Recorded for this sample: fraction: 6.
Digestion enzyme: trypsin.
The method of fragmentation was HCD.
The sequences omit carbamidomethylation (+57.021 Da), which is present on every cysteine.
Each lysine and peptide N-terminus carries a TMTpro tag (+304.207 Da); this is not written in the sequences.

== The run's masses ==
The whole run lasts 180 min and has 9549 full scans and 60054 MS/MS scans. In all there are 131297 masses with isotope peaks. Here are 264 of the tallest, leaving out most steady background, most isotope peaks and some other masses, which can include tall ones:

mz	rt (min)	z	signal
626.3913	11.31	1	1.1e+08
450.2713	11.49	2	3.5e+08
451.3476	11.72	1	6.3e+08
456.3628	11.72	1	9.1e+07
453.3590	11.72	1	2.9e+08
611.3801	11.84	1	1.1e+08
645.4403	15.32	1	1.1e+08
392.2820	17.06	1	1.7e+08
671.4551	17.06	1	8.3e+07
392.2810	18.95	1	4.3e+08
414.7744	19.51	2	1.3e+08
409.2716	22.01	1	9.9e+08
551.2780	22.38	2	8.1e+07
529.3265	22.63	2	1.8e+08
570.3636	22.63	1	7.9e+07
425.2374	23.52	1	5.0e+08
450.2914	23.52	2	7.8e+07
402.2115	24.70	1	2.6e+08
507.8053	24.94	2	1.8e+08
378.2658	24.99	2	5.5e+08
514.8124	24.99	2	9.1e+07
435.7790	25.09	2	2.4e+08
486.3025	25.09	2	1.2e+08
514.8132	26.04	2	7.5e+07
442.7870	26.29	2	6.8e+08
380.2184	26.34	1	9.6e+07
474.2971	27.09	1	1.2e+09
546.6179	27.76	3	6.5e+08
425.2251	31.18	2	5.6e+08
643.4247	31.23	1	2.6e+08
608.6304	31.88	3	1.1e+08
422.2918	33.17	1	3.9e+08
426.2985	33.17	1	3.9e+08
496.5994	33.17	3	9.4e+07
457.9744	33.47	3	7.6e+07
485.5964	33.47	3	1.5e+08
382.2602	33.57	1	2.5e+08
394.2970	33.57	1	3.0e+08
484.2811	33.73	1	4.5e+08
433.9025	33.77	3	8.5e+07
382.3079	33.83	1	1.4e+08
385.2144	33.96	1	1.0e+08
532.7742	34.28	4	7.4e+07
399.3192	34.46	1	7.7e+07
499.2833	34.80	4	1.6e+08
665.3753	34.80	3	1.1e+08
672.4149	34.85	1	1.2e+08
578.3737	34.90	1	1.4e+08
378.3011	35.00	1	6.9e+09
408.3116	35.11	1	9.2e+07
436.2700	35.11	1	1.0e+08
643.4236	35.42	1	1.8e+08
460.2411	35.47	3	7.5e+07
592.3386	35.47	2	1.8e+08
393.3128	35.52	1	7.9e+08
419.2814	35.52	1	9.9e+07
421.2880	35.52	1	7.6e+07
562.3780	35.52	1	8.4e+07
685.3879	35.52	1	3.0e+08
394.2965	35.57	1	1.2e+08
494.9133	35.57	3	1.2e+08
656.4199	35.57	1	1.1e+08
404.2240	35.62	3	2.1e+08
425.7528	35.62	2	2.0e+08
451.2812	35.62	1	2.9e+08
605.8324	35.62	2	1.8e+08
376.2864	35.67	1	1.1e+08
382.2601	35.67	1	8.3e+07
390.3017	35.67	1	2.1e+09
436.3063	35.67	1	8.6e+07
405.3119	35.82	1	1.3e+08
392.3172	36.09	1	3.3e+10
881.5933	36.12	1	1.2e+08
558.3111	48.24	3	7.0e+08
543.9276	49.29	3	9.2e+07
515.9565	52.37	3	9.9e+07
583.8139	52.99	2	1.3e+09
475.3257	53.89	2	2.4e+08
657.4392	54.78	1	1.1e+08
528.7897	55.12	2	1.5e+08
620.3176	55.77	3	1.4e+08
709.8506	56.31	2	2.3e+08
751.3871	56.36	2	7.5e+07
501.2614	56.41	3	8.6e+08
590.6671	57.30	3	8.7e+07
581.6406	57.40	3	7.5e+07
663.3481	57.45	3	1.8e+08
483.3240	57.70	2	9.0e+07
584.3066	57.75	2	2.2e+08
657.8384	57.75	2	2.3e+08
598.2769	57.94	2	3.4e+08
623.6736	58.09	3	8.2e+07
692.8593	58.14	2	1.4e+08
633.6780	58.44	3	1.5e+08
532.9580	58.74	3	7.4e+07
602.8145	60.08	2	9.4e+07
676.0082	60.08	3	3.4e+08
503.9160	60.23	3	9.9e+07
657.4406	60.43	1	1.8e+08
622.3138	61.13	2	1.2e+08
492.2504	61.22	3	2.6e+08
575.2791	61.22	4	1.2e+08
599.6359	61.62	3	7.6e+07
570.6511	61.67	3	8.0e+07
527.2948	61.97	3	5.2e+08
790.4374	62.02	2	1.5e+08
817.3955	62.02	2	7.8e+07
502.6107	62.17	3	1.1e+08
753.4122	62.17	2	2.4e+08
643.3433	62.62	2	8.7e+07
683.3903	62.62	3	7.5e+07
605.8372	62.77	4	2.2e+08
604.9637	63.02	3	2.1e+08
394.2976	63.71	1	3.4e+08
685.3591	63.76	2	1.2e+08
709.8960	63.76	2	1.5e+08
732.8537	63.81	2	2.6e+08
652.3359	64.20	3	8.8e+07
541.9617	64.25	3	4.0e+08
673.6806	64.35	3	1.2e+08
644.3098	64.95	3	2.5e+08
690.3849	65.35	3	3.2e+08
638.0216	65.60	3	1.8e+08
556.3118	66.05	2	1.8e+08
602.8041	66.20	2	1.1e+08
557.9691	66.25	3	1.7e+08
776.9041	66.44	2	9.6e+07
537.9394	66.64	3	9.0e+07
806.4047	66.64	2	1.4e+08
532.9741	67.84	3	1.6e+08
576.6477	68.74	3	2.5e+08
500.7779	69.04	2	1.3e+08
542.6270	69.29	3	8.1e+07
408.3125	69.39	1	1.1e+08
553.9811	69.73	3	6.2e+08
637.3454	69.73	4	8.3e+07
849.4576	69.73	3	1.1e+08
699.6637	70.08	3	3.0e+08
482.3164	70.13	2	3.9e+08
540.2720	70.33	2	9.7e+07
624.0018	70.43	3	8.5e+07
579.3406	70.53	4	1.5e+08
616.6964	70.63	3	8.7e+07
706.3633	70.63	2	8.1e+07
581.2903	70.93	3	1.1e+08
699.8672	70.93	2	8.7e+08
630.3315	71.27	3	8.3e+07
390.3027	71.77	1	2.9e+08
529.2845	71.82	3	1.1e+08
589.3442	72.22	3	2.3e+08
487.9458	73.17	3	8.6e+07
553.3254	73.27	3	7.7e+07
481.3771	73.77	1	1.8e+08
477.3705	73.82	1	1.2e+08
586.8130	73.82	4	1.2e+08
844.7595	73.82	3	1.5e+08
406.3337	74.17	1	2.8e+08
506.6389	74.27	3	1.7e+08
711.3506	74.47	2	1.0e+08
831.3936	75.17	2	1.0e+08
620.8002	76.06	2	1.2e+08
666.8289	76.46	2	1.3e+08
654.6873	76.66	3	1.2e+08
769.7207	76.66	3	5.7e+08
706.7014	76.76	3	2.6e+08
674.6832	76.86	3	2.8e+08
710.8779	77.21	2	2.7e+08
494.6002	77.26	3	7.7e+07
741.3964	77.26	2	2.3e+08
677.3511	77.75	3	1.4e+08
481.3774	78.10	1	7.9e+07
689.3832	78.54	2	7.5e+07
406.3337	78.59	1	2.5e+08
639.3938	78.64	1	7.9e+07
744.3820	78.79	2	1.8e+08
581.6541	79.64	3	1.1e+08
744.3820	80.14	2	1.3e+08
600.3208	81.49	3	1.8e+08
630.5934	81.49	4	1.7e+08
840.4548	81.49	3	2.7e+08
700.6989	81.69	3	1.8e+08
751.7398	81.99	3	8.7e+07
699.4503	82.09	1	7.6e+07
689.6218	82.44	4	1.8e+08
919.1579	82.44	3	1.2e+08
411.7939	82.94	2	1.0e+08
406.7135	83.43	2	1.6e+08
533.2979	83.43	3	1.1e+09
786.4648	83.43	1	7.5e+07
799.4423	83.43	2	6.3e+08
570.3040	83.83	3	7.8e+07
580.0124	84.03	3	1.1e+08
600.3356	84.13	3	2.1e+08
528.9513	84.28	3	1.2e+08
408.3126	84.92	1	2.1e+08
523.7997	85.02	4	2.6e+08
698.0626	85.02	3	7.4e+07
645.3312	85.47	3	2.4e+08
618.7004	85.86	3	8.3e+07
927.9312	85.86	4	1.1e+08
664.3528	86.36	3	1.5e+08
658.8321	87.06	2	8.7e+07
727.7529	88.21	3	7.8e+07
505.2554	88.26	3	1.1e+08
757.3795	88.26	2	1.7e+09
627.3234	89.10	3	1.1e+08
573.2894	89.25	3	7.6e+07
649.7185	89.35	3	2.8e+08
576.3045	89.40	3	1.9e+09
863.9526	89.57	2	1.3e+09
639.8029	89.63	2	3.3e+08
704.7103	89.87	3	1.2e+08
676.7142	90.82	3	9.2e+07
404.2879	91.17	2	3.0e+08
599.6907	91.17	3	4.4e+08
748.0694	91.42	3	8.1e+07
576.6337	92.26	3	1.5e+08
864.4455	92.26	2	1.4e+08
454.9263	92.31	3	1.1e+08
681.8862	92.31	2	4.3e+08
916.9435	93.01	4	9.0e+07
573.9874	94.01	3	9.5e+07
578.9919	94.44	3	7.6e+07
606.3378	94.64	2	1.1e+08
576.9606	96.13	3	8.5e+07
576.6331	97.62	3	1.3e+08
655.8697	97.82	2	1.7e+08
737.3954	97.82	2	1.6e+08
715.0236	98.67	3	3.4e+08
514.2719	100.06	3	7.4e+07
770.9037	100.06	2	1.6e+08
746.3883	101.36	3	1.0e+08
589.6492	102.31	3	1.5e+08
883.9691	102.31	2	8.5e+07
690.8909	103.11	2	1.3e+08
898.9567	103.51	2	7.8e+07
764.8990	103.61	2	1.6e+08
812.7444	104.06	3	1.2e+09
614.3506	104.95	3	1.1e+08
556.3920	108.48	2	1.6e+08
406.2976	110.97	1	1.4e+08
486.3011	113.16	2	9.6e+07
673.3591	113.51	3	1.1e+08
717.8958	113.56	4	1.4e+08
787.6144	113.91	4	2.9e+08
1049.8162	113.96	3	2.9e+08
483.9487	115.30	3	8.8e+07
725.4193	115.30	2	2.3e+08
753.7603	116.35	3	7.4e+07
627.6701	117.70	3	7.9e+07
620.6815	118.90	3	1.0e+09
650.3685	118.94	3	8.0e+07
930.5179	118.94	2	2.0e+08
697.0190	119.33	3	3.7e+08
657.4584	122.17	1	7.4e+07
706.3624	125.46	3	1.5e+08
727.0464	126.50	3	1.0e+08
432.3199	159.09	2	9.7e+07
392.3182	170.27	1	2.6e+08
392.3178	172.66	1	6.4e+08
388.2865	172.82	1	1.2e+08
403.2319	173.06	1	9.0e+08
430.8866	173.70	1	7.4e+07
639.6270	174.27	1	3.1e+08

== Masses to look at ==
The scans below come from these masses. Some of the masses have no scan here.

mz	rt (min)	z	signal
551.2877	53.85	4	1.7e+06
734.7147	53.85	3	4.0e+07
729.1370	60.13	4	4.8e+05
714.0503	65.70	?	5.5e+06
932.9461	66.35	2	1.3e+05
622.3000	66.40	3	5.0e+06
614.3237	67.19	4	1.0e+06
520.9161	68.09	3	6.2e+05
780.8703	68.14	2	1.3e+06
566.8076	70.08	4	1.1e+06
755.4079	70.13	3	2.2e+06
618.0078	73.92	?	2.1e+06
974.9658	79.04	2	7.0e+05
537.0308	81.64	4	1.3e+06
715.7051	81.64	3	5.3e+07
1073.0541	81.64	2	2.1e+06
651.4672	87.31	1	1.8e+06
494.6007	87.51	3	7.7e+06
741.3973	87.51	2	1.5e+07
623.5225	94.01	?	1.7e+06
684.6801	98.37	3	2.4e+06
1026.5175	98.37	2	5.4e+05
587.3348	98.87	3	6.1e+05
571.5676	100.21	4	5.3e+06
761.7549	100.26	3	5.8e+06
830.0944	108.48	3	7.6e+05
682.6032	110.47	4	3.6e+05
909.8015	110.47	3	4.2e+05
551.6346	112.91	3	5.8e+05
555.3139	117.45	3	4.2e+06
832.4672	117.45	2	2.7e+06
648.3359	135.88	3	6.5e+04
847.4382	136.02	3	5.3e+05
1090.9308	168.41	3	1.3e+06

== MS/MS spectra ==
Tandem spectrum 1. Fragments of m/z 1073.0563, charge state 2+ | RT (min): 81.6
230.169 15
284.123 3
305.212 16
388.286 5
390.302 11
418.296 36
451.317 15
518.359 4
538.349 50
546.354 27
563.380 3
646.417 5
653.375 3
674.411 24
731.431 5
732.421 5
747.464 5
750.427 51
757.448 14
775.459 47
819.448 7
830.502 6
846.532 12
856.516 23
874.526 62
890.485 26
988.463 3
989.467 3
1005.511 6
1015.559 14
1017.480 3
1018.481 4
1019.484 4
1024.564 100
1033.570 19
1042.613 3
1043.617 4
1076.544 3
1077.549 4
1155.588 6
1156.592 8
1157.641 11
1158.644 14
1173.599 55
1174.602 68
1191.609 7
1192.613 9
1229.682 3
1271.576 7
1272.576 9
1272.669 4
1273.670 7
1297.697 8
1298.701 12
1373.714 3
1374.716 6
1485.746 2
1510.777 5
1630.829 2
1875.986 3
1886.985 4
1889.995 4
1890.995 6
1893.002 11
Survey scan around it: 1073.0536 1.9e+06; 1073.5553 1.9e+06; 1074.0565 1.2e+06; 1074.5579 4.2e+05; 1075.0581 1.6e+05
Assigned peaks: 451.317: y1 +K; 538.349: y2 +S; 653.375: y3 +D; 750.427: y4 +P; 988.463: y6 +AS(ph); 1271.576: y9 +PAD; 418.296: b1 +L; 546.354: b2 +Q; 674.411: b3 +Q; 775.459: b4 +T; 874.526: b5 +V; 1042.613: b7 +PA; 1157.641: b8 +D; 732.421: y4-H2O; 819.448: y5-H3PO4; 890.485: y6-H3PO4; 1005.511: y7-H3PO4; 1076.544: y8-H3PO4; 1173.599: y9-H3PO4; 1272.669: y10-H3PO4; 1373.714: y11-H3PO4; 757.448: b4-H2O; 856.516: b5-H2O; 1297.697: b10-H3PO4; 390.302: a1; 518.359: a2; 646.417: a3; 747.464: a4; 846.532: a5; 284.123: int. PAD; 305.212: intact tag; 989.467: y6 isotope; 1043.617: b7 isotope; 1158.644: b8 isotope; 1174.602: y9-H3PO4 isotope; 1272.576: y9 isotope
Match: LQQTVPADAS(ph)PDSK
Reliability: confident, 98%
Next best: none in contention

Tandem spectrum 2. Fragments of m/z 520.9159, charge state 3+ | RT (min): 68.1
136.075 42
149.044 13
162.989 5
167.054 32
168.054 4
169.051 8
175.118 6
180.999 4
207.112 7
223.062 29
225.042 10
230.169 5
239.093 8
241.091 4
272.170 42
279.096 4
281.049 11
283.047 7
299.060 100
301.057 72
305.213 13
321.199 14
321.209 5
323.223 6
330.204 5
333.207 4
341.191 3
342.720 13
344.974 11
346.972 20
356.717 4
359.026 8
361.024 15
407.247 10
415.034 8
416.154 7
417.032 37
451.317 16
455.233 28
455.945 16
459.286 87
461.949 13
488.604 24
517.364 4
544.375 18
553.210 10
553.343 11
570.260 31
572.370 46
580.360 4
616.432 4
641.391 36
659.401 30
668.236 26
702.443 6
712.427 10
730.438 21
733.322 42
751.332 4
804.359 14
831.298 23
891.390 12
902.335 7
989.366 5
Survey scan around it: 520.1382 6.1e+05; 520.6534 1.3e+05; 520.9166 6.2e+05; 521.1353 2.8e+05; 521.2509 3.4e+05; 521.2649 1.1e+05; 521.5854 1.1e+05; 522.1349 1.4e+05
Assigned peaks: 175.118: y1 +R; 272.170: y2 +P; 553.210: y4 +NS(ph); 668.236: y5 +D; 831.298: y6 +Y; 416.154: y6++; 902.335: y7 +A; 989.366: y8 +S; 459.286: b2 +PG; 572.370: b3 +L; 659.401: b4 +S; 730.438: b5 +A; 341.191: y3-H3PO4; 455.233: y4-H3PO4; 570.260: y5-H3PO4; 733.322: y6-H3PO4; 804.359: y7-H3PO4; 891.390: y8-H3PO4; 641.391: b4-H2O; 712.427: b5-H2O; 544.375: a3; 702.443: a5; 279.096: int. YD; 136.075: imm. Y; 305.213: intact tag
Match: PGLSAYDNS(ph)PR
Reliability: confident, 99%
Next best: none in contention

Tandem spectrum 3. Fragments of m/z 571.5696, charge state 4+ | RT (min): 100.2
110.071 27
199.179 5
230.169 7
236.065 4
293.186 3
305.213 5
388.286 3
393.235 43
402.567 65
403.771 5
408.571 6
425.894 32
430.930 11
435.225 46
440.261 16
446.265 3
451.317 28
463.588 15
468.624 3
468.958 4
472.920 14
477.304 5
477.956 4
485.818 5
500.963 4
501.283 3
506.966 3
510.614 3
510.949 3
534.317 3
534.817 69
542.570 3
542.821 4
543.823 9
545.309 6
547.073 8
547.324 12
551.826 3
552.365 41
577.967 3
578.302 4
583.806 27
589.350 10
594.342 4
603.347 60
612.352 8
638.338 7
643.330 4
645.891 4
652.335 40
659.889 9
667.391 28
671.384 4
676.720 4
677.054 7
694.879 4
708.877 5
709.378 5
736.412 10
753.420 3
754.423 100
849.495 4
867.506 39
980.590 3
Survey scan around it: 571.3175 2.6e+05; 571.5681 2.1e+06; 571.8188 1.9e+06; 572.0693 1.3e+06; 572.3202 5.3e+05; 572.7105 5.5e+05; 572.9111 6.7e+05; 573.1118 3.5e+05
Assigned peaks: 451.317: y1 +K; 552.365: y2 +T; 667.391: y3 +D; 754.423: y4 +S; 867.506: y5 +I; 980.590: y6 +L; 583.806: b4++; 652.335: b5++ +H; 435.225: b5+++; 708.877: b6++ +L; 472.920: b6+++; 510.614: b7+++ +I; 577.967: b9+++ +SD; 736.412: y4-H2O; 849.495: y5-H2O; 403.771: b2-H3PO4++; 477.304: b3-H3PO4++; 534.817: b4-H3PO4++; 603.347: b5-H3PO4++; 643.330: b5-H2O++; 659.889: b6-H3PO4++; 547.073: parent-H3PO4++++; 110.071: imm. H; 305.213: intact tag; 510.949: b7+++ isotope; 547.324: parent-H3PO4++++ isotope; 578.302: b9+++ isotope; 709.378: b6++ isotope
Match: KS(ph)FDHLISDTK
Reliability: confident, 99%
Next best: none in contention

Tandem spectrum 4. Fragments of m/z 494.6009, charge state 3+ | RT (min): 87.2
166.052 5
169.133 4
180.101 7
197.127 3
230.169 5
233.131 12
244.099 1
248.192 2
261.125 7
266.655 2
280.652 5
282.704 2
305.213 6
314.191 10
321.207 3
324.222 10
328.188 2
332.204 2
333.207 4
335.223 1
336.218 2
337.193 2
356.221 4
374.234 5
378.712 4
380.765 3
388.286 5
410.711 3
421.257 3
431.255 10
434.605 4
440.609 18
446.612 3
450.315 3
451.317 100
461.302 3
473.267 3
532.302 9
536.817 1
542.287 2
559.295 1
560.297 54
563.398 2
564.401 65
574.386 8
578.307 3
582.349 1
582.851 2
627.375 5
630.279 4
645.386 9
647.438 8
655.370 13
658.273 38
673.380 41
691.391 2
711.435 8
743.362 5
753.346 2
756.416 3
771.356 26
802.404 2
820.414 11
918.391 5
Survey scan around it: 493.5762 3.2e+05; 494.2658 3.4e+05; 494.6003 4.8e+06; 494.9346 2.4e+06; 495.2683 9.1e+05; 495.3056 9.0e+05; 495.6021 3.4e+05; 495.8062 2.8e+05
Assigned peaks: 451.317: y1 +K; 564.401: y2 +I; 282.704: y2++; 711.435: y3 +M(ox); 356.221: y3++; 658.273: b3 +S(ph)GE; 771.356: b4 +L; 918.391: b5 +M(ox); 647.438: y3-CH4SO; 324.222: y3-CH4SO++; 431.255: b2-H3PO4; 560.297: b3-H3PO4; 673.380: b4-H3PO4; 753.346: b4-H2O; 820.414: b5-H3PO4; 630.279: a3; 743.362: a4; 473.267: parent-CH4SO+++; 233.131: int. LM(ox)-CO; 261.125: int. LM(ox); 305.213: intact tag
Match: S(ph)GELM(ox)IK
Reliability: confident, 98%
Next best: none in contention

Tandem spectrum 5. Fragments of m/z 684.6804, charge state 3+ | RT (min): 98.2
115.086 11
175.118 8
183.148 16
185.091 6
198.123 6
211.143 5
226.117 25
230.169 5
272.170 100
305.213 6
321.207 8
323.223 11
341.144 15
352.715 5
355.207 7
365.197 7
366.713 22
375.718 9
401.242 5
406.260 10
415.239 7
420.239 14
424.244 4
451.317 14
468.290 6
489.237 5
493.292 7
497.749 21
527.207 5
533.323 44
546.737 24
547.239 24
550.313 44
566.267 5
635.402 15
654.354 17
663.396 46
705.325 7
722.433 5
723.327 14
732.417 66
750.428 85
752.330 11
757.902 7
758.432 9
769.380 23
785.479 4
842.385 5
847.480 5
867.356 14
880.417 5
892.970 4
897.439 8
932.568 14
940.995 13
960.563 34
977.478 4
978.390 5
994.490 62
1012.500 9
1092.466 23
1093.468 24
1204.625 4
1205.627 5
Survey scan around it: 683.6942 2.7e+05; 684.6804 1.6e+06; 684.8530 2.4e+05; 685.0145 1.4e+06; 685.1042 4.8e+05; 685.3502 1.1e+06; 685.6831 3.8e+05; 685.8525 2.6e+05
Assigned peaks: 175.118: y1 +R; 272.170: y2 +P; 566.267: y4 +LT(ph); 752.330: y6 +GE; 867.356: y7 +D; 1092.466: y9 +PQ; 546.737: y9++; 406.260: b1 +T; 493.292: b2 +S; 550.313: b3 +G; 663.396: b4 +I; 750.428: b5 +S; 847.480: b6 +P; 960.563: b7 +L; 355.207: y3-H3PO4; 468.290: y4-H3PO4; 654.354: y6-H3PO4; 769.380: y7-H3PO4; 897.439: y8-H3PO4; 978.390: y8-NH3; 994.490: y9-H3PO4; 497.749: y9-H3PO4++; 1204.625: y11-H3PO4; 732.417: b5-H2O; 635.402: a4; 722.433: a5; 932.568: a7; 183.148: int. PL-CO; 185.091: int. SP; 198.123: int. PQ-CO; 211.143: int. PL; 226.117: int. PQ; 341.144: int. PQD; 527.207: int. PQDGE; 305.213: intact tag; 547.239: y9++ isotope; 1093.468: y9 isotope; 1205.627: y11-H3PO4 isotope
Match: TSGISPLPQDGELT(ph)PR
Reliability: confident, 99%
Next best: none in contention

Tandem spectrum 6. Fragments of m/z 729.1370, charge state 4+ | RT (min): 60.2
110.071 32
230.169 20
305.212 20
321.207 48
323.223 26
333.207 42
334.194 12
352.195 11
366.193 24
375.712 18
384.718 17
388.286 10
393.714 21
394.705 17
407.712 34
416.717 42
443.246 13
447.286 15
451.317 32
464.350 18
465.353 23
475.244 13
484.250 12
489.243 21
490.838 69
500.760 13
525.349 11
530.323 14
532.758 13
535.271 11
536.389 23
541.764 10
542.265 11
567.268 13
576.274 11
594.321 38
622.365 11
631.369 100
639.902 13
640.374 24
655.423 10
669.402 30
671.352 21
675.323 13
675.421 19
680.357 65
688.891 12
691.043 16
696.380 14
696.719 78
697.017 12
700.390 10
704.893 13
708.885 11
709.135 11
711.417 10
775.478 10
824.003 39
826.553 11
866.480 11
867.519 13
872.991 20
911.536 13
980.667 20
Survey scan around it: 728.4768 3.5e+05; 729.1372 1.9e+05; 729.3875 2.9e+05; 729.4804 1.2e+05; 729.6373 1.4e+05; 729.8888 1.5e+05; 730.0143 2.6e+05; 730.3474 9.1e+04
Assigned peaks: 451.317: y1 +K; 980.667: y3 +PK; 490.838: y3++; 688.891: y6++ +TQS(ph); 872.991: y10++; 447.286: b2 +AA; 594.321: b3 +M(ox); 366.193: b4++ +H; 416.717: b5++ +T; 541.764: b7++ +YS; 525.349: y4-H3PO4++; 639.902: y6-H3PO4++; 675.421: y7-H3PO4++; 775.478: y9-H3PO4++; 824.003: y10-H3PO4++; 867.519: y11-H3PO4++; 530.323: b3-CH4SO; 407.712: b5-H2O++; 489.243: b6-H2O++; 532.758: b7-H2O++; 576.274: b8-H2O++; 675.323: b10-H2O++; 110.071: imm. H; 305.212: intact tag; 542.265: b7++ isotope
Match: AAM(ox)HTYSSPTVATQS(ph)PKK
Reliability: confident, 98%
Next best: none in contention

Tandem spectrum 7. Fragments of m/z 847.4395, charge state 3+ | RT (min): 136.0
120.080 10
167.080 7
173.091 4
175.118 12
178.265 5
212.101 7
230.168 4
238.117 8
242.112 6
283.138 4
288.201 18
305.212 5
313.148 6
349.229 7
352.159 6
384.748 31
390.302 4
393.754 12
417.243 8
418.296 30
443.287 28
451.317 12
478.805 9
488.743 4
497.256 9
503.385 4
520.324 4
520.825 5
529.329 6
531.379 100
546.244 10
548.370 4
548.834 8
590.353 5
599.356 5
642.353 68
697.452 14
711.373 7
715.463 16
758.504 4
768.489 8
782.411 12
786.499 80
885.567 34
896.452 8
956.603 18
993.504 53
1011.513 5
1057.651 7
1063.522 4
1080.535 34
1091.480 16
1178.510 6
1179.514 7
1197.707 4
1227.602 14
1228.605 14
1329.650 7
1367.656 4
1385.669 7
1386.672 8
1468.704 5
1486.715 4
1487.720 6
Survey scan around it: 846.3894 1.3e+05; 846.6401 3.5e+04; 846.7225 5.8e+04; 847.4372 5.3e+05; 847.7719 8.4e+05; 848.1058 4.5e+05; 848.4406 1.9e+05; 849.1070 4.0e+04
Assigned peaks: 175.118: y1 +R; 288.201: y2 +I; 417.243: y3 +E; 642.353: y6 +PGA; 1091.480: y10; 546.244: y10++; 1178.510: y11 +S; 418.296: b1 +L; 531.379: b2 +I; 715.463: b4 +PS; 786.499: b5 +A; 885.567: b6 +V; 956.603: b7 +A; 1057.651: b8 +T; 711.373: y7-H3PO4; 782.411: y8-H3PO4; 896.452: y9-H3PO4; 993.504: y10-H3PO4; 497.256: y10-H3PO4++; 1080.535: y11-H3PO4; 1227.602: y12-H3PO4; 1385.669: y14-H3PO4; 1486.715: y15-H3PO4; 697.452: b4-H2O; 768.489: b5-H2O; 1197.707: b10-H2O; 390.302: a1; 503.385: a2; 758.504: a5; 173.091: int. AT; 212.101: int. PN; 283.138: int. PNA; 120.080: imm. F; 305.212: intact tag; 1179.514: y11 isotope; 1228.605: y12-H3PO4 isotope; 1386.672: y14-H3PO4 isotope; 1487.720: y15-H3PO4 isotope
Match: LIPSAVATGTFSPNAS(ph)PGAEIR
Reliability: confident, 99%
Next best: none in contention

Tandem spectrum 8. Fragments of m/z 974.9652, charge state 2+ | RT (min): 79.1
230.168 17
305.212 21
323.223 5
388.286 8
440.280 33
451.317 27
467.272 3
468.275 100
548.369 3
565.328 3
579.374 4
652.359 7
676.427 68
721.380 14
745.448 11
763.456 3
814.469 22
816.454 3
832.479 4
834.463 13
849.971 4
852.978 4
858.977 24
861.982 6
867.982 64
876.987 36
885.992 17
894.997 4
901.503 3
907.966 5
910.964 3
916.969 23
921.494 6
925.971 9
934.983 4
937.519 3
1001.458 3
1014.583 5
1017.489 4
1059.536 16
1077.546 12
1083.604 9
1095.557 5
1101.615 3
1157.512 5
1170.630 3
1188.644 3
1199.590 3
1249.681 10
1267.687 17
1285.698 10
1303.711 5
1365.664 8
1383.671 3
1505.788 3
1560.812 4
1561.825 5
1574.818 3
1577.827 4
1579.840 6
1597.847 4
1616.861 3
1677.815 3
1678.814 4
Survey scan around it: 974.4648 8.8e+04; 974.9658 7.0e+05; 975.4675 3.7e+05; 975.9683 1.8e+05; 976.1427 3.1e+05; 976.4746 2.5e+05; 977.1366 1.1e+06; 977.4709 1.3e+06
Assigned peaks: 451.317: y1 +K; 579.374: y2 +Q; 676.427: y3 +P; 1017.489: y6 +SSS(ph); 468.275: b1 +Y; 565.328: b2 +P; 652.359: b3 +S; 745.448: y4-H3PO4; 832.479: y5-H3PO4; 1199.590: y8-H3PO4; 1383.671: y10-H3PO4; 721.380: b4-H3PO4; 834.463: b5-H3PO4; 921.494: b6-H3PO4; 1001.458: b6-H2O; 440.280: a1; 925.971: parent-H3PO4++; 305.212: intact tag
Match: YPSS(ph)ISSS(ph)PQK
Reliability: likely, 70%
Next best: YPSS(ph)ISS(ph)SPQK - unlikely, 25%
These differ only in where the modification sits.

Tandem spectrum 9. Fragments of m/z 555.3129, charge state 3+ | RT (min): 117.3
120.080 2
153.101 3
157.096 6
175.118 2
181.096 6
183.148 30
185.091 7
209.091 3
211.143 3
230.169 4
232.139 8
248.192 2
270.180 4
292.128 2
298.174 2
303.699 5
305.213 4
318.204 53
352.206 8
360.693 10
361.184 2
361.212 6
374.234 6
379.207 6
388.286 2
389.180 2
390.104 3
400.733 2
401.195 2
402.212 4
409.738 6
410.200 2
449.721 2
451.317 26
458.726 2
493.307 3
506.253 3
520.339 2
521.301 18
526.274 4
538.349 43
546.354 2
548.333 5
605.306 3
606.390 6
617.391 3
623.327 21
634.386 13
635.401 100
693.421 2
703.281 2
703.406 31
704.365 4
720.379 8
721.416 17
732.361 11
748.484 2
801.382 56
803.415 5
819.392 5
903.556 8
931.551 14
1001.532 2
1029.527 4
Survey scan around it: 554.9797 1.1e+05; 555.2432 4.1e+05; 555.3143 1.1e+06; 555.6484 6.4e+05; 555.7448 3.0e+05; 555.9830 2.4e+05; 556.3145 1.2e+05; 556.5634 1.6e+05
Assigned peaks: 451.317: y1 +K; 538.349: y2 +S; 635.401: y3 +P; 318.204: y3++; 748.484: y4 +I; 732.361: b3 +S(ph)FI; 819.392: b4 +S; 1029.527: b6 +PI; 520.339: y2-H2O; 617.391: y3-H2O; 521.301: b2-H3PO4; 634.386: b3-H3PO4; 721.416: b4-H3PO4; 801.382: b4-H2O; 931.551: b6-H3PO4; 704.365: a3; 1001.532: a6; 157.096: int. SP-CO; 183.148: int. PI-CO; 185.091: int. SP; 211.143: int. PI; 298.174: int. ISP; 120.080: imm. F; 305.213: intact tag
Match: S(ph)FISPIPSK
Reliability: confident, 98%
Next best: none in contention

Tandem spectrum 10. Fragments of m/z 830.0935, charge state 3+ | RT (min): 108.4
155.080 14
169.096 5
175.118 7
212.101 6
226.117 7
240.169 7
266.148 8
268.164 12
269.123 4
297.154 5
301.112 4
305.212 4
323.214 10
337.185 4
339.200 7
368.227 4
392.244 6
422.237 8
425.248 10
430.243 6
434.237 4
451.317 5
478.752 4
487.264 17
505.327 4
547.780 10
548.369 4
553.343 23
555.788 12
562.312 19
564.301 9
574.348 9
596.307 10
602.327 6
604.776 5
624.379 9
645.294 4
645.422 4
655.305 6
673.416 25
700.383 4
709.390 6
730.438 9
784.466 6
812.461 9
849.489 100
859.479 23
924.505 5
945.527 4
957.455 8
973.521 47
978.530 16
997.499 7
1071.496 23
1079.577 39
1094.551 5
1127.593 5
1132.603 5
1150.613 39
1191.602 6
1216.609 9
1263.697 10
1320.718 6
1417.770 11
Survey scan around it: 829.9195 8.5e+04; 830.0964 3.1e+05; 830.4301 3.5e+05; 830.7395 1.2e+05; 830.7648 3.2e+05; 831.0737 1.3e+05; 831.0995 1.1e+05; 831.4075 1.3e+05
Assigned peaks: 175.118: y1 +R; 553.343: y5; 624.379: y6 +A; 849.489: y8 +PQ; 425.248: y8++; 978.530: y9 +E; 1079.577: y10 +T; 1150.613: y11 +A; 1263.697: y12 +L; 1320.718: y13 +G; 1417.770: y14 +P; 709.390: y14++; 392.244: b1 +S; 505.327: b2 +I; 957.455: b6; 1071.496: b7 +N; 368.227: y3-NH3; 1132.603: y11-H2O; 700.383: y14-H2O++; 574.348: b3-H3PO4; 673.416: b4-H3PO4; 730.438: b5-H3PO4; 859.479: b6-H3PO4; 973.521: b7-H3PO4; 1127.593: b9-H3PO4; 155.080: int. PG; 169.096: int. AP; 212.101: int. NP; 226.117: int. PQ; 266.148: int. PAP; 268.164: int. PGL; 269.123: int. NPG; 297.154: int. PQA; 301.112: int. GEN; 337.185: int. APAP; 339.200: int. PGLA; 305.212: intact tag
Match: SIS(ph)VGENPGLATEPQAPAPIR
Reliability: confident, 98%
Next best: none in contention

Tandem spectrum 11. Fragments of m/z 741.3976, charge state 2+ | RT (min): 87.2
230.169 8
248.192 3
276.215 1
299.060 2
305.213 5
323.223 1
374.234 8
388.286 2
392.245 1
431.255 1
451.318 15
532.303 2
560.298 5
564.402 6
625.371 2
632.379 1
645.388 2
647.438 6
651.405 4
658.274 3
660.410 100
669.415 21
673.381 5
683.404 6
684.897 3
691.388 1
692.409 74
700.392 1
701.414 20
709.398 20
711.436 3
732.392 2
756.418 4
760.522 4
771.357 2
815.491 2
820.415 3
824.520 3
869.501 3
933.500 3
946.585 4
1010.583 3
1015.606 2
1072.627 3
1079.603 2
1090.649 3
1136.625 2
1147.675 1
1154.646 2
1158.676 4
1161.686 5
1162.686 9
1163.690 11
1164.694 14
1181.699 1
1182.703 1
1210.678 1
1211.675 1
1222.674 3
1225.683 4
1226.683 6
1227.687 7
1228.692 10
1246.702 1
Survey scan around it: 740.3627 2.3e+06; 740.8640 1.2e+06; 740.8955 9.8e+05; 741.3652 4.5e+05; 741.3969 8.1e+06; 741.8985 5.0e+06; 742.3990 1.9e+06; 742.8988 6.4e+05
The same neutral mass as scan 4, at another charge and at about the same time. The peaks in common include scan 4's b3, b4, y1, y2 and y3.
Assigned peaks: 451.318: y1 +K; 564.402: y2 +I; 711.436: y3 +M(ox); 824.520: y4 +L; 1010.583: y6 +GE; 658.274: b3 +S(ph)GE; 771.357: b4 +L; 647.438: y3-CH4SO; 760.522: y4-CH4SO; 946.585: y6-CH4SO; 431.255: b2-H3PO4; 560.298: b3-H3PO4; 673.381: b4-H3PO4; 820.415: b5-H3PO4; 933.500: b6-H3PO4; 692.409: parent-H3PO4++; 709.398: parent-CH4SO++; 732.392: parent-H2O++; 305.213: intact tag
Match: S(ph)GELM(ox)IK
Reliability: probable, 95%
Next best: none in contention

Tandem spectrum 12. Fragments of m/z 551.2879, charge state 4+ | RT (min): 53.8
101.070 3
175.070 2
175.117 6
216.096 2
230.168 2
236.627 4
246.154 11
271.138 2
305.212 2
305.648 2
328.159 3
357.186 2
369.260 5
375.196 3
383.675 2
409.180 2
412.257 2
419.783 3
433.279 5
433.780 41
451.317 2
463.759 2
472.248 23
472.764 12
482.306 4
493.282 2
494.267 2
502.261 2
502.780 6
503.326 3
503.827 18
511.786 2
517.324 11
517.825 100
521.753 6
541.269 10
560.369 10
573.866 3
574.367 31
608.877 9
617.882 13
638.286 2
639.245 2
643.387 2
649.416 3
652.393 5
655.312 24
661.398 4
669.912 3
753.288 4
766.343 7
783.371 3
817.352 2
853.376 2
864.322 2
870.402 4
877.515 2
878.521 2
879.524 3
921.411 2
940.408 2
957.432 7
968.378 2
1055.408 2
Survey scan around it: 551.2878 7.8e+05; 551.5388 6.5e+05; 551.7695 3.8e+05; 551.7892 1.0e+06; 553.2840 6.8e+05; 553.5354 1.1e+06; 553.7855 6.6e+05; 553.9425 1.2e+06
Assigned peaks: 175.117: y1 +R; 246.154: y2 +A; 375.196: y3 +E; 472.248: y4 +P; 236.627: y4++; 639.245: y5 +S(ph); 753.288: y6 +N; 968.378: y8 +SQ; 1055.408: y9 +S; 369.260: b1++ +K; 433.780: b2++ +E; 482.306: b3++ +P; 517.825: b4++ +A; 574.367: b5++ +I; 617.882: b6++ +S; 661.398: b7++ +S; 357.186: y3-H2O; 541.269: y5-H3PO4; 271.138: y5-H3PO4++; 655.312: y6-H3PO4; 328.159: y6-H3PO4++; 783.371: y7-H3PO4; 864.322: y7-NH3; 870.402: y8-H3PO4; 957.432: y9-H3PO4; 608.877: b6-H2O++; 652.393: b7-H2O++; 175.070: int. SS; 216.096: int. SQ; 101.070: imm. Q; 305.212: intact tag
Match: KEPAISSQNS(ph)PEAR
Reliability: confident, 99%
Next best: none in contention

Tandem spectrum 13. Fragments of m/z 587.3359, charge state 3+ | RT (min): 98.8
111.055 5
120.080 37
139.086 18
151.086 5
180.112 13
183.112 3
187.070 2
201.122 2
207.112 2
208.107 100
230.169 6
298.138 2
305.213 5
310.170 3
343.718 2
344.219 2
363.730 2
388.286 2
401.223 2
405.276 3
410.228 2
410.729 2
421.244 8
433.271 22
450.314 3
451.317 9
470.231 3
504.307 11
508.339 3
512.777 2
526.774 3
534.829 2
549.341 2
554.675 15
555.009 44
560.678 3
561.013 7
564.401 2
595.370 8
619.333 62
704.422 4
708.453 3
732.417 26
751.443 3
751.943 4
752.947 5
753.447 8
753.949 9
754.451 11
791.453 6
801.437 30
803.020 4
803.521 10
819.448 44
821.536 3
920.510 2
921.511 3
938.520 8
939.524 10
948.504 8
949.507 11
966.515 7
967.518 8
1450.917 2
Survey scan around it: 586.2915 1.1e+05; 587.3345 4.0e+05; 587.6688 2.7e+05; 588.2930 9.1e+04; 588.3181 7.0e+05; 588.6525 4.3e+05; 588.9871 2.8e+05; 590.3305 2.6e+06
Assigned peaks: 451.317: y1 +K; 508.339: y2 +G; 595.370: y3 +S; 708.453: y4 +L; 821.536: y5 +L; 470.231: b5++; 526.774: b6++ +L; 803.521: y5-H2O; 363.730: b4-H3PO4++; 421.244: b5-H3PO4++; 554.675: parent-H3PO4+++; 305.213: intact tag
Match: RPVS(ph)DLLSGK
Reliability: likely, 80%
Next best: another sequence or form - unlikely, 20%

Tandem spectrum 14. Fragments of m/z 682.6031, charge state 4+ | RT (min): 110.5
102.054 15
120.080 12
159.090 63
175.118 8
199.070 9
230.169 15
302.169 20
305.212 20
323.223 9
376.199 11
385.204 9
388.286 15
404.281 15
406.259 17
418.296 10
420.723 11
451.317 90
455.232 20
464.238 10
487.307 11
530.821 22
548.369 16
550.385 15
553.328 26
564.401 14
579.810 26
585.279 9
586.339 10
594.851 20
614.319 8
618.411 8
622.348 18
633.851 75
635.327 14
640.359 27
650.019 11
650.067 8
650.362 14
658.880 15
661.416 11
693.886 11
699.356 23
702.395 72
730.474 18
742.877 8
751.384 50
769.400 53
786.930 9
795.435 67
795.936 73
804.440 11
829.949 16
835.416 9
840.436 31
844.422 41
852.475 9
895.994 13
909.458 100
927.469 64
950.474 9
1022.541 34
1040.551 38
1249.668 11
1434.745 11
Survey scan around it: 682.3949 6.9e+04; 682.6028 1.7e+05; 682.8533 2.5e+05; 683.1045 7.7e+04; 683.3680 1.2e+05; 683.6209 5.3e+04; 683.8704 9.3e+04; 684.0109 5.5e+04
Assigned peaks: 451.317: y1 +K; 564.401: y2 +L; 579.810: y7++; 751.384: y10++ +SQQ; 844.422: y11++ +W; 406.259: b1 +T; 553.328: b2 +F; 640.359: b3 +S; 769.400: b4 +E; 840.436: b5 +A; 927.469: b6 +S; 1040.551: b7 +I; 950.474: b14++; 730.474: y4-H3PO4; 487.307: y6-H3PO4++; 530.821: y7-H3PO4++; 594.851: y8-H3PO4++; 635.327: y8-NH3++; 658.880: y9-H3PO4++; 699.356: y9-NH3++; 702.395: y10-H3PO4++; 742.877: y10-NH3++; 795.435: y11-H3PO4++; 835.416: y11-H2O++; 622.348: b3-H2O; 909.458: b6-H2O; 1022.541: b7-H2O; 102.054: imm. E; 120.080: imm. F; 159.090: imm. W; 305.212: intact tag; 795.936: y11-H3PO4++ isotope
Match: TFSEASIWSQQSSRPS(ph)LK
Reliability: probable, 85%
Next best: TFSEASIWSQQSS(ph)RPSLK - unlikely, 10%
These differ only in where the modification sits.

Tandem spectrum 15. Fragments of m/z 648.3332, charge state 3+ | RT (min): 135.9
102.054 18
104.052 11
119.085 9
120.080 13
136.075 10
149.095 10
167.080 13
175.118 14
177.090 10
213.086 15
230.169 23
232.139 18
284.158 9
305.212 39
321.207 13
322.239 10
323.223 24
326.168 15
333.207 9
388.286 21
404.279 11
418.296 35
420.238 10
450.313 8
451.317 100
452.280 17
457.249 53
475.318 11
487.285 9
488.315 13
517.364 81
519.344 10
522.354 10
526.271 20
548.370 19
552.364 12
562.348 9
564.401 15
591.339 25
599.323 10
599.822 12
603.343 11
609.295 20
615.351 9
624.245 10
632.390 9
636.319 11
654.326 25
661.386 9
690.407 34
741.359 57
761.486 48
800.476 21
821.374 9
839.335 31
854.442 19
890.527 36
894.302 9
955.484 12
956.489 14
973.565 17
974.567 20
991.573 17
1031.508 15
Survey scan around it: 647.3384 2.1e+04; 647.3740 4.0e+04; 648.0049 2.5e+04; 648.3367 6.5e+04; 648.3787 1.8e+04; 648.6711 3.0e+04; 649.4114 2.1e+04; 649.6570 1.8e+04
Assigned peaks: 175.118: y1 +R; 232.139: y2 +G; 457.249: y4 +PQ; 624.245: y5 +S(ph); 839.335: y7 +SQ; 418.296: b1 +L; 517.364: b2 +V; 761.486: b4 +ML; 890.527: b5 +E; 991.573: b6 +T; 526.271: y5-H3PO4; 654.326: y6-H3PO4; 741.359: y7-H3PO4; 854.442: y8-H3PO4; 955.484: y9-H3PO4; 973.565: b6-H2O; 102.054: imm. E; 104.052: imm. M; 305.212: intact tag; 956.489: y9-H3PO4 isotope; 974.567: b6-H2O isotope
Match: LVMLETLSQS(ph)PQGR
Reliability: confident, 99%
Next best: none in contention

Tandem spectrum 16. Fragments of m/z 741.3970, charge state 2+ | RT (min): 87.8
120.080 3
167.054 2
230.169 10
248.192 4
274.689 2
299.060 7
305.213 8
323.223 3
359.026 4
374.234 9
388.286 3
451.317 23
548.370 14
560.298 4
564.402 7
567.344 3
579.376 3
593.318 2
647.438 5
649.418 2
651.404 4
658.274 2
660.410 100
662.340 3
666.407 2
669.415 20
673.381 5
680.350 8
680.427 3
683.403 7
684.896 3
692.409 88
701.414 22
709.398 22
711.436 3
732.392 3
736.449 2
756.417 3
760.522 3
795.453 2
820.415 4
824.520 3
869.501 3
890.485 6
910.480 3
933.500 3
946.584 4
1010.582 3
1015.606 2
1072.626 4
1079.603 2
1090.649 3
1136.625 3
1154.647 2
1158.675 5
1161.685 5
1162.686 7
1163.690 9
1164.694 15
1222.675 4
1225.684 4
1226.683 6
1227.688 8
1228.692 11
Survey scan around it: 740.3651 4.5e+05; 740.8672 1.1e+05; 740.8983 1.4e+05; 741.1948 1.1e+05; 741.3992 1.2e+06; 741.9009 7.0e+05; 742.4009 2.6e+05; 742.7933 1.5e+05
Same precursor as scan 11. Shared peaks include scan 11's b3, y1, y2, y3, y4 and y6.
Assigned peaks: 451.317: y1 +K; 564.402: y2 +I; 711.436: y3 +M(ox); 824.520: y4 +L; 1010.582: y6 +GE; 658.274: b3 +S(ph)GE; 647.438: y3-CH4SO; 760.522: y4-CH4SO; 946.584: y6-CH4SO; 560.298: b3-H3PO4; 673.381: b4-H3PO4; 820.415: b5-H3PO4; 933.500: b6-H3PO4; 692.409: parent-H3PO4++; 709.398: parent-CH4SO++; 732.392: parent-H2O++; 305.213: intact tag
Match: S(ph)GELM(ox)IK
Reliability: probable, 90%
Next best: none in contention

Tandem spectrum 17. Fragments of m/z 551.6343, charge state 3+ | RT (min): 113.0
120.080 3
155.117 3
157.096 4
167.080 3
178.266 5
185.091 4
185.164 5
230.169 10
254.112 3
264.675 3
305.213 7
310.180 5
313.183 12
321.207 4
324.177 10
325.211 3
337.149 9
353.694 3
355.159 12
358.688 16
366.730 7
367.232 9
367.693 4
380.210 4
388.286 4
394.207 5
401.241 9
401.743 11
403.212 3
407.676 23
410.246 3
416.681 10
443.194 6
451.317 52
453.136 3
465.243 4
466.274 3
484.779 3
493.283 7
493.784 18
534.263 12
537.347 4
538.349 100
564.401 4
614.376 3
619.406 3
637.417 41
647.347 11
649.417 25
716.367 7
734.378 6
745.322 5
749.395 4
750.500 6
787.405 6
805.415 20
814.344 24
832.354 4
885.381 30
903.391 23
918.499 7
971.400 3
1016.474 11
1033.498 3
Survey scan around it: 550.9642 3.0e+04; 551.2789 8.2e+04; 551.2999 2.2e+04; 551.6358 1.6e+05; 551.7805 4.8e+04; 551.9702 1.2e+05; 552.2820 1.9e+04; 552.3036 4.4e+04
Assigned peaks: 451.317: y1 +K; 538.349: y2 +S; 637.417: y3 +V; 750.500: y4 +L; 465.243: b1 +C; 745.322: b3 +S(ph)L; 832.354: b4 +S; 903.391: b5 +A; 1016.474: b6 +L; 619.406: y3-H2O; 534.263: b2-H3PO4; 647.347: b3-H3PO4; 734.378: b4-H3PO4; 814.344: b4-H2O; 805.415: b5-H3PO4; 885.381: b5-H2O; 918.499: b6-H3PO4; 305.213: intact tag
Match: CS(ph)LSALVSK
Reliability: confident, 99%
Next best: none in contention

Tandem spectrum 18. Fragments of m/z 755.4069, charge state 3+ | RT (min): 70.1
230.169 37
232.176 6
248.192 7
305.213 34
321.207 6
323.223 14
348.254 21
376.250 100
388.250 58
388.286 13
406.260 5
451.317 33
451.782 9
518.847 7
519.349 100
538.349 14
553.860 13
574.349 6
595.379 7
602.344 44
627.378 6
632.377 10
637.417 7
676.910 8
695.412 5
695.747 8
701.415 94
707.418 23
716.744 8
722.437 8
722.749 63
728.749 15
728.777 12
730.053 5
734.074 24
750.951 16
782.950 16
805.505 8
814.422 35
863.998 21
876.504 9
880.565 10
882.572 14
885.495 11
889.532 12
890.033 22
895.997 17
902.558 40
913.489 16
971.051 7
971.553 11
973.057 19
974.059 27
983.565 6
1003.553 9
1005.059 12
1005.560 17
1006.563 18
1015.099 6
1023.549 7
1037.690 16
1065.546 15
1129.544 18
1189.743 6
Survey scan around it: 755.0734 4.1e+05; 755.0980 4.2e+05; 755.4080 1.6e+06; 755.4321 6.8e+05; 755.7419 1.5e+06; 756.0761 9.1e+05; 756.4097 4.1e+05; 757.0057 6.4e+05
Assigned peaks: 451.317: y1 +K; 1037.690: y4 +PGK; 519.349: y4++; 376.250: b1 +A; 602.344: b3 +PE; 814.422: b5 +PD; 913.489: b6 +V; 553.860: y5-H3PO4++; 627.378: y6-H3PO4++; 676.910: y7-H3PO4++; 782.950: y9-H3PO4++; 895.997: y11-H3PO4++; 1129.544: b8-H3PO4; 348.254: a1; 574.349: a3; 885.495: a6; 722.749: parent-H3PO4+++; 734.074: parent-CH4SO+++; 305.213: intact tag
Match: APEPDVM(ox)S(ph)PGKK
Reliability: confident, 99%
Next best: none in contention

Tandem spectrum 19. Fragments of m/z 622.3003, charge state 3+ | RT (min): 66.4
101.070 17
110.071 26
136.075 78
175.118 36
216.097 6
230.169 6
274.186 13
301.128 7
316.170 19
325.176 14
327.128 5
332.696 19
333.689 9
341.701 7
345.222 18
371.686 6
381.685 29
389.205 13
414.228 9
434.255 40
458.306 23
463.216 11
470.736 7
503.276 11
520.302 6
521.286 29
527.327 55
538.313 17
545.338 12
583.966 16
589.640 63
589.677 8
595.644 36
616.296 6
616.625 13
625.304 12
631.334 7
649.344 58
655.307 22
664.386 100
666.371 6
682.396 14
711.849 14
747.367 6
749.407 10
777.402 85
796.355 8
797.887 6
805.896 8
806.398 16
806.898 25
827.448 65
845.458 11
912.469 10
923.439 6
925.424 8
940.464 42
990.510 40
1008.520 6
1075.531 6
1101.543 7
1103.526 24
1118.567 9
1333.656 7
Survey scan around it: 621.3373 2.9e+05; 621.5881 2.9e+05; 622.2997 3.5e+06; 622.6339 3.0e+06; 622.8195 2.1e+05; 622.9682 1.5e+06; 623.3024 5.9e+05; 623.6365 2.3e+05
Assigned peaks: 175.118: y1 +R; 274.186: y2 +V; 345.222: y3 +A; 458.306: y4 +L; 625.304: y5 +S(ph); 381.685: y6++ +H; 925.424: y7 +Y; 463.216: y7++; 434.255: b1 +E; 521.286: b2 +S; 649.344: b3 +Q; 777.402: b4 +Q; 940.464: b5 +Y; 1103.526: b6 +Y; 796.355: b10++; 527.327: y5-H3PO4; 664.386: y6-H3PO4; 332.696: y6-H3PO4++; 827.448: y7-H3PO4; 414.228: y7-H3PO4++; 990.510: y8-H3PO4; 1118.567: y9-H3PO4; 1333.656: y11-H3PO4; 503.276: b2-H2O; 631.334: b3-H2O; 923.439: b5-NH3; 655.307: b8-H3PO4++; 711.849: b9-H3PO4++; 747.367: b10-H3PO4++; 749.407: a4; 912.469: a5; 1075.531: a6; 589.640: parent-H3PO4+++; 616.296: parent-H2O+++; 616.625: parent-NH3+++; 216.097: int. SQ; 301.128: int. YH; 101.070: imm. Q; 110.071: imm. H; 136.075: imm. Y
Match: ESQQYYHS(ph)LAVR
Reliability: confident, 99%
Next best: none in contention

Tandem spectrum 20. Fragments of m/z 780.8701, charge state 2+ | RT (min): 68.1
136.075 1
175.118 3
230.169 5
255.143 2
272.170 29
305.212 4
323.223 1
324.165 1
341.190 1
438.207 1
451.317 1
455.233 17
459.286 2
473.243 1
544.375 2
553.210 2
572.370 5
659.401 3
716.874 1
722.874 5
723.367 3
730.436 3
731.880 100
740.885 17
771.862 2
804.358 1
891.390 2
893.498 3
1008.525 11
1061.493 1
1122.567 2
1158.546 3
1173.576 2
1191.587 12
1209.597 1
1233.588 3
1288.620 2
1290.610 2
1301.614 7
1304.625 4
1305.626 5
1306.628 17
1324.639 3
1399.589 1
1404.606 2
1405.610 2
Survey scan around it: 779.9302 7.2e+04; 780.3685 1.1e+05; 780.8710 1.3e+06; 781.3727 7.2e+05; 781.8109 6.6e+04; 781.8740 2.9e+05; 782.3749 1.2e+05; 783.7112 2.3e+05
The same neutral mass as scan 2, at another charge and at about the same time. The peaks in common include that scan's b2, b3, b4, b5, y1, y2 and y4.
Assigned peaks: 175.118: y1 +R; 272.170: y2 +P; 553.210: y4 +NS(ph); 459.286: b2 +PG; 572.370: b3 +L; 659.401: b4 +S; 730.436: b5 +A; 893.498: b6 +Y; 1008.525: b7 +D; 1122.567: b8 +N; 255.143: y2-NH3; 341.190: y3-H3PO4; 455.233: y4-H3PO4; 804.358: y7-H3PO4; 891.390: y8-H3PO4; 1061.493: y10-H3PO4; 1191.587: b9-H3PO4; 544.375: a3; 731.880: parent-H3PO4++; 771.862: parent-H2O++; 136.075: imm. Y; 305.212: intact tag
Match: PGLSAYDNS(ph)PR
Reliability: confident, 99%
Next best: none in contention

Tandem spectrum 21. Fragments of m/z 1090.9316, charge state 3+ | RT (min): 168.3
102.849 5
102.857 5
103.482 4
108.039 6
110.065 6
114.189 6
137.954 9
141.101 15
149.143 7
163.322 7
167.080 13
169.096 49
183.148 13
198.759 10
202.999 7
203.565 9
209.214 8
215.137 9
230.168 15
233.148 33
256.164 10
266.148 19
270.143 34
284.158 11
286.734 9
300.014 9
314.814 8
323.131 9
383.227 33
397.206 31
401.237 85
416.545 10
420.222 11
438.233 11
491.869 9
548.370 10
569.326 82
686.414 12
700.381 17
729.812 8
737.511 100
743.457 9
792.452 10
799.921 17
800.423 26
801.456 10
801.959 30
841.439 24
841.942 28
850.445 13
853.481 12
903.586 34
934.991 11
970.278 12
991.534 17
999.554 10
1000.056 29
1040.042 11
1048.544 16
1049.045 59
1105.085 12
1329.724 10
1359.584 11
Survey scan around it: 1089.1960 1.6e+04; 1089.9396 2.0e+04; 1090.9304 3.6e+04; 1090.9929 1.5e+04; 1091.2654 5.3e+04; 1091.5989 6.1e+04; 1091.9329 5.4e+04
Assigned peaks: 233.148: y2 +TL; 401.237: y4 +PA; 569.326: y6 +PA; 737.511: b1 +K; 799.921: b9++; 850.445: b10++ +T; 1048.544: b14++; 1105.085: b15++ +L; 215.137: y2-H2O; 383.227: y4-H2O; 903.586: b3-H3PO4; 686.414: b8-H3PO4++; 801.456: b10-H3PO4++; 841.439: b10-H2O++; 999.554: b14-H3PO4++; 141.101: int. PA-CO; 169.096: int. PA; 266.148: int. PAP; 270.143: int. TPA; 284.158: int. PSV; 397.206: int. PALD; 438.233: int. PAPAT; 800.423: b9++ isotope; 841.942: b10-H2O++ isotope
Match: KPS(ph)PTQAAETPALDLPLPSVPAPATL
Reliability: likely, 80%
Next best: KPSPT(ph)QAAETPALDLPLPSVPAPATL - unlikely, 5%; another sequence or form - unlikely, 15%
These differ only in where the modification sits.

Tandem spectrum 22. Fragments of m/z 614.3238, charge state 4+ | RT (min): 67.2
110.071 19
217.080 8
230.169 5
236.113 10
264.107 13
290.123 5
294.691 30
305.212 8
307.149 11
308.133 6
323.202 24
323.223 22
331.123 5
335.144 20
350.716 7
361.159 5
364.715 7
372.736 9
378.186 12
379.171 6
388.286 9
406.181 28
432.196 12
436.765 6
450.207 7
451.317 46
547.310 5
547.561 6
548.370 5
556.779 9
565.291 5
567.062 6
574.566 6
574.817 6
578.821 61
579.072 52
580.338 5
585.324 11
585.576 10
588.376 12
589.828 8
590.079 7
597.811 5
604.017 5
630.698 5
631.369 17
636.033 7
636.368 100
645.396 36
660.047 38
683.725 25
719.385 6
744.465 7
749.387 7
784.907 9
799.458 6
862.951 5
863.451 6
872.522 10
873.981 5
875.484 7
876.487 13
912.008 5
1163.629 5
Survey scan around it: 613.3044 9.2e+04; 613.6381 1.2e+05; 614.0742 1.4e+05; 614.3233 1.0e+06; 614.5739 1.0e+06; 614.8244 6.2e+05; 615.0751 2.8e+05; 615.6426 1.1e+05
Assigned peaks: 451.317: y1 +K; 588.376: y2 +H; 294.691: y2++; 645.396: y3 +G; 323.202: y3++; 744.465: y4 +V; 372.736: y4++; 872.522: y6 +GA; 436.765: y6++; 589.828: parent-H3PO4++++; 110.071: imm. H; 305.212: intact tag; 590.079: parent-H3PO4++++ isotope
Match: TS(ph)HAAPAATSGFVGAVGHK
Reliability: unlikely, 35%
Next best: T(ph)SHAAPAATSGFVGAVGHK - unlikely, 10%; another sequence or form - possible, 55%
These differ only in where the modification sits.

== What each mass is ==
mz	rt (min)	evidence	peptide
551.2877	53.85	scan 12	KEPAISSQNS(ph)PEAR
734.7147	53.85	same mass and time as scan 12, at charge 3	KEPAISSQNS(ph)PEAR
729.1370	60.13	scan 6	AAM(ox)HTYSSPTVATQS(ph)PKK
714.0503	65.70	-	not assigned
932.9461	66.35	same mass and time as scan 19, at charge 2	ESQQYYHS(ph)LAVR
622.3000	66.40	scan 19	ESQQYYHS(ph)LAVR
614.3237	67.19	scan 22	TS(ph)HAAPAATSGFVGAVGHK (only a guess)
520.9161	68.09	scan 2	PGLSAYDNS(ph)PR
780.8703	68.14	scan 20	PGLSAYDNS(ph)PR
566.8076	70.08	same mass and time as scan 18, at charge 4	APEPDVM(ox)S(ph)PGKK
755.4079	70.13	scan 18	APEPDVM(ox)S(ph)PGKK
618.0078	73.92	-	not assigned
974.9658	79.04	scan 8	YPSS(ph)ISSS(ph)PQK (site uncertain)
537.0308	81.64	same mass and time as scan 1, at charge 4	LQQTVPADAS(ph)PDSK
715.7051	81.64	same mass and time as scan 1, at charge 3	LQQTVPADAS(ph)PDSK
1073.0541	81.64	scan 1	LQQTVPADAS(ph)PDSK
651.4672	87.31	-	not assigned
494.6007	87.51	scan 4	S(ph)GELM(ox)IK
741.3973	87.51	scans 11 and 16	S(ph)GELM(ox)IK
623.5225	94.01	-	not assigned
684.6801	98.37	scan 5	TSGISPLPQDGELT(ph)PR
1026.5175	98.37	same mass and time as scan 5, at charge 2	TSGISPLPQDGELT(ph)PR
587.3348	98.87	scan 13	RPVS(ph)DLLSGK (uncertain)
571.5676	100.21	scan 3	KS(ph)FDHLISDTK
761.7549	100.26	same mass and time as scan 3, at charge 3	KS(ph)FDHLISDTK
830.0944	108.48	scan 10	SIS(ph)VGENPGLATEPQAPAPIR
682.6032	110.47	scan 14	TFSEASIWSQQSSRPS(ph)LK (site uncertain)
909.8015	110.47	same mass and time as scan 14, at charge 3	TFSEASIWSQQSSRPS(ph)LK (site uncertain)
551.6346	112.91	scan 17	CS(ph)LSALVSK
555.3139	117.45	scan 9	S(ph)FISPIPSK
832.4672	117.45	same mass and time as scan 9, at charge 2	S(ph)FISPIPSK
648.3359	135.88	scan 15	LVMLETLSQS(ph)PQGR
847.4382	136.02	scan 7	LIPSAVATGTFSPNAS(ph)PGAEIR
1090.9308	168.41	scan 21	KPS(ph)PTQAAETPALDLPLPSVPAPATL (site uncertain)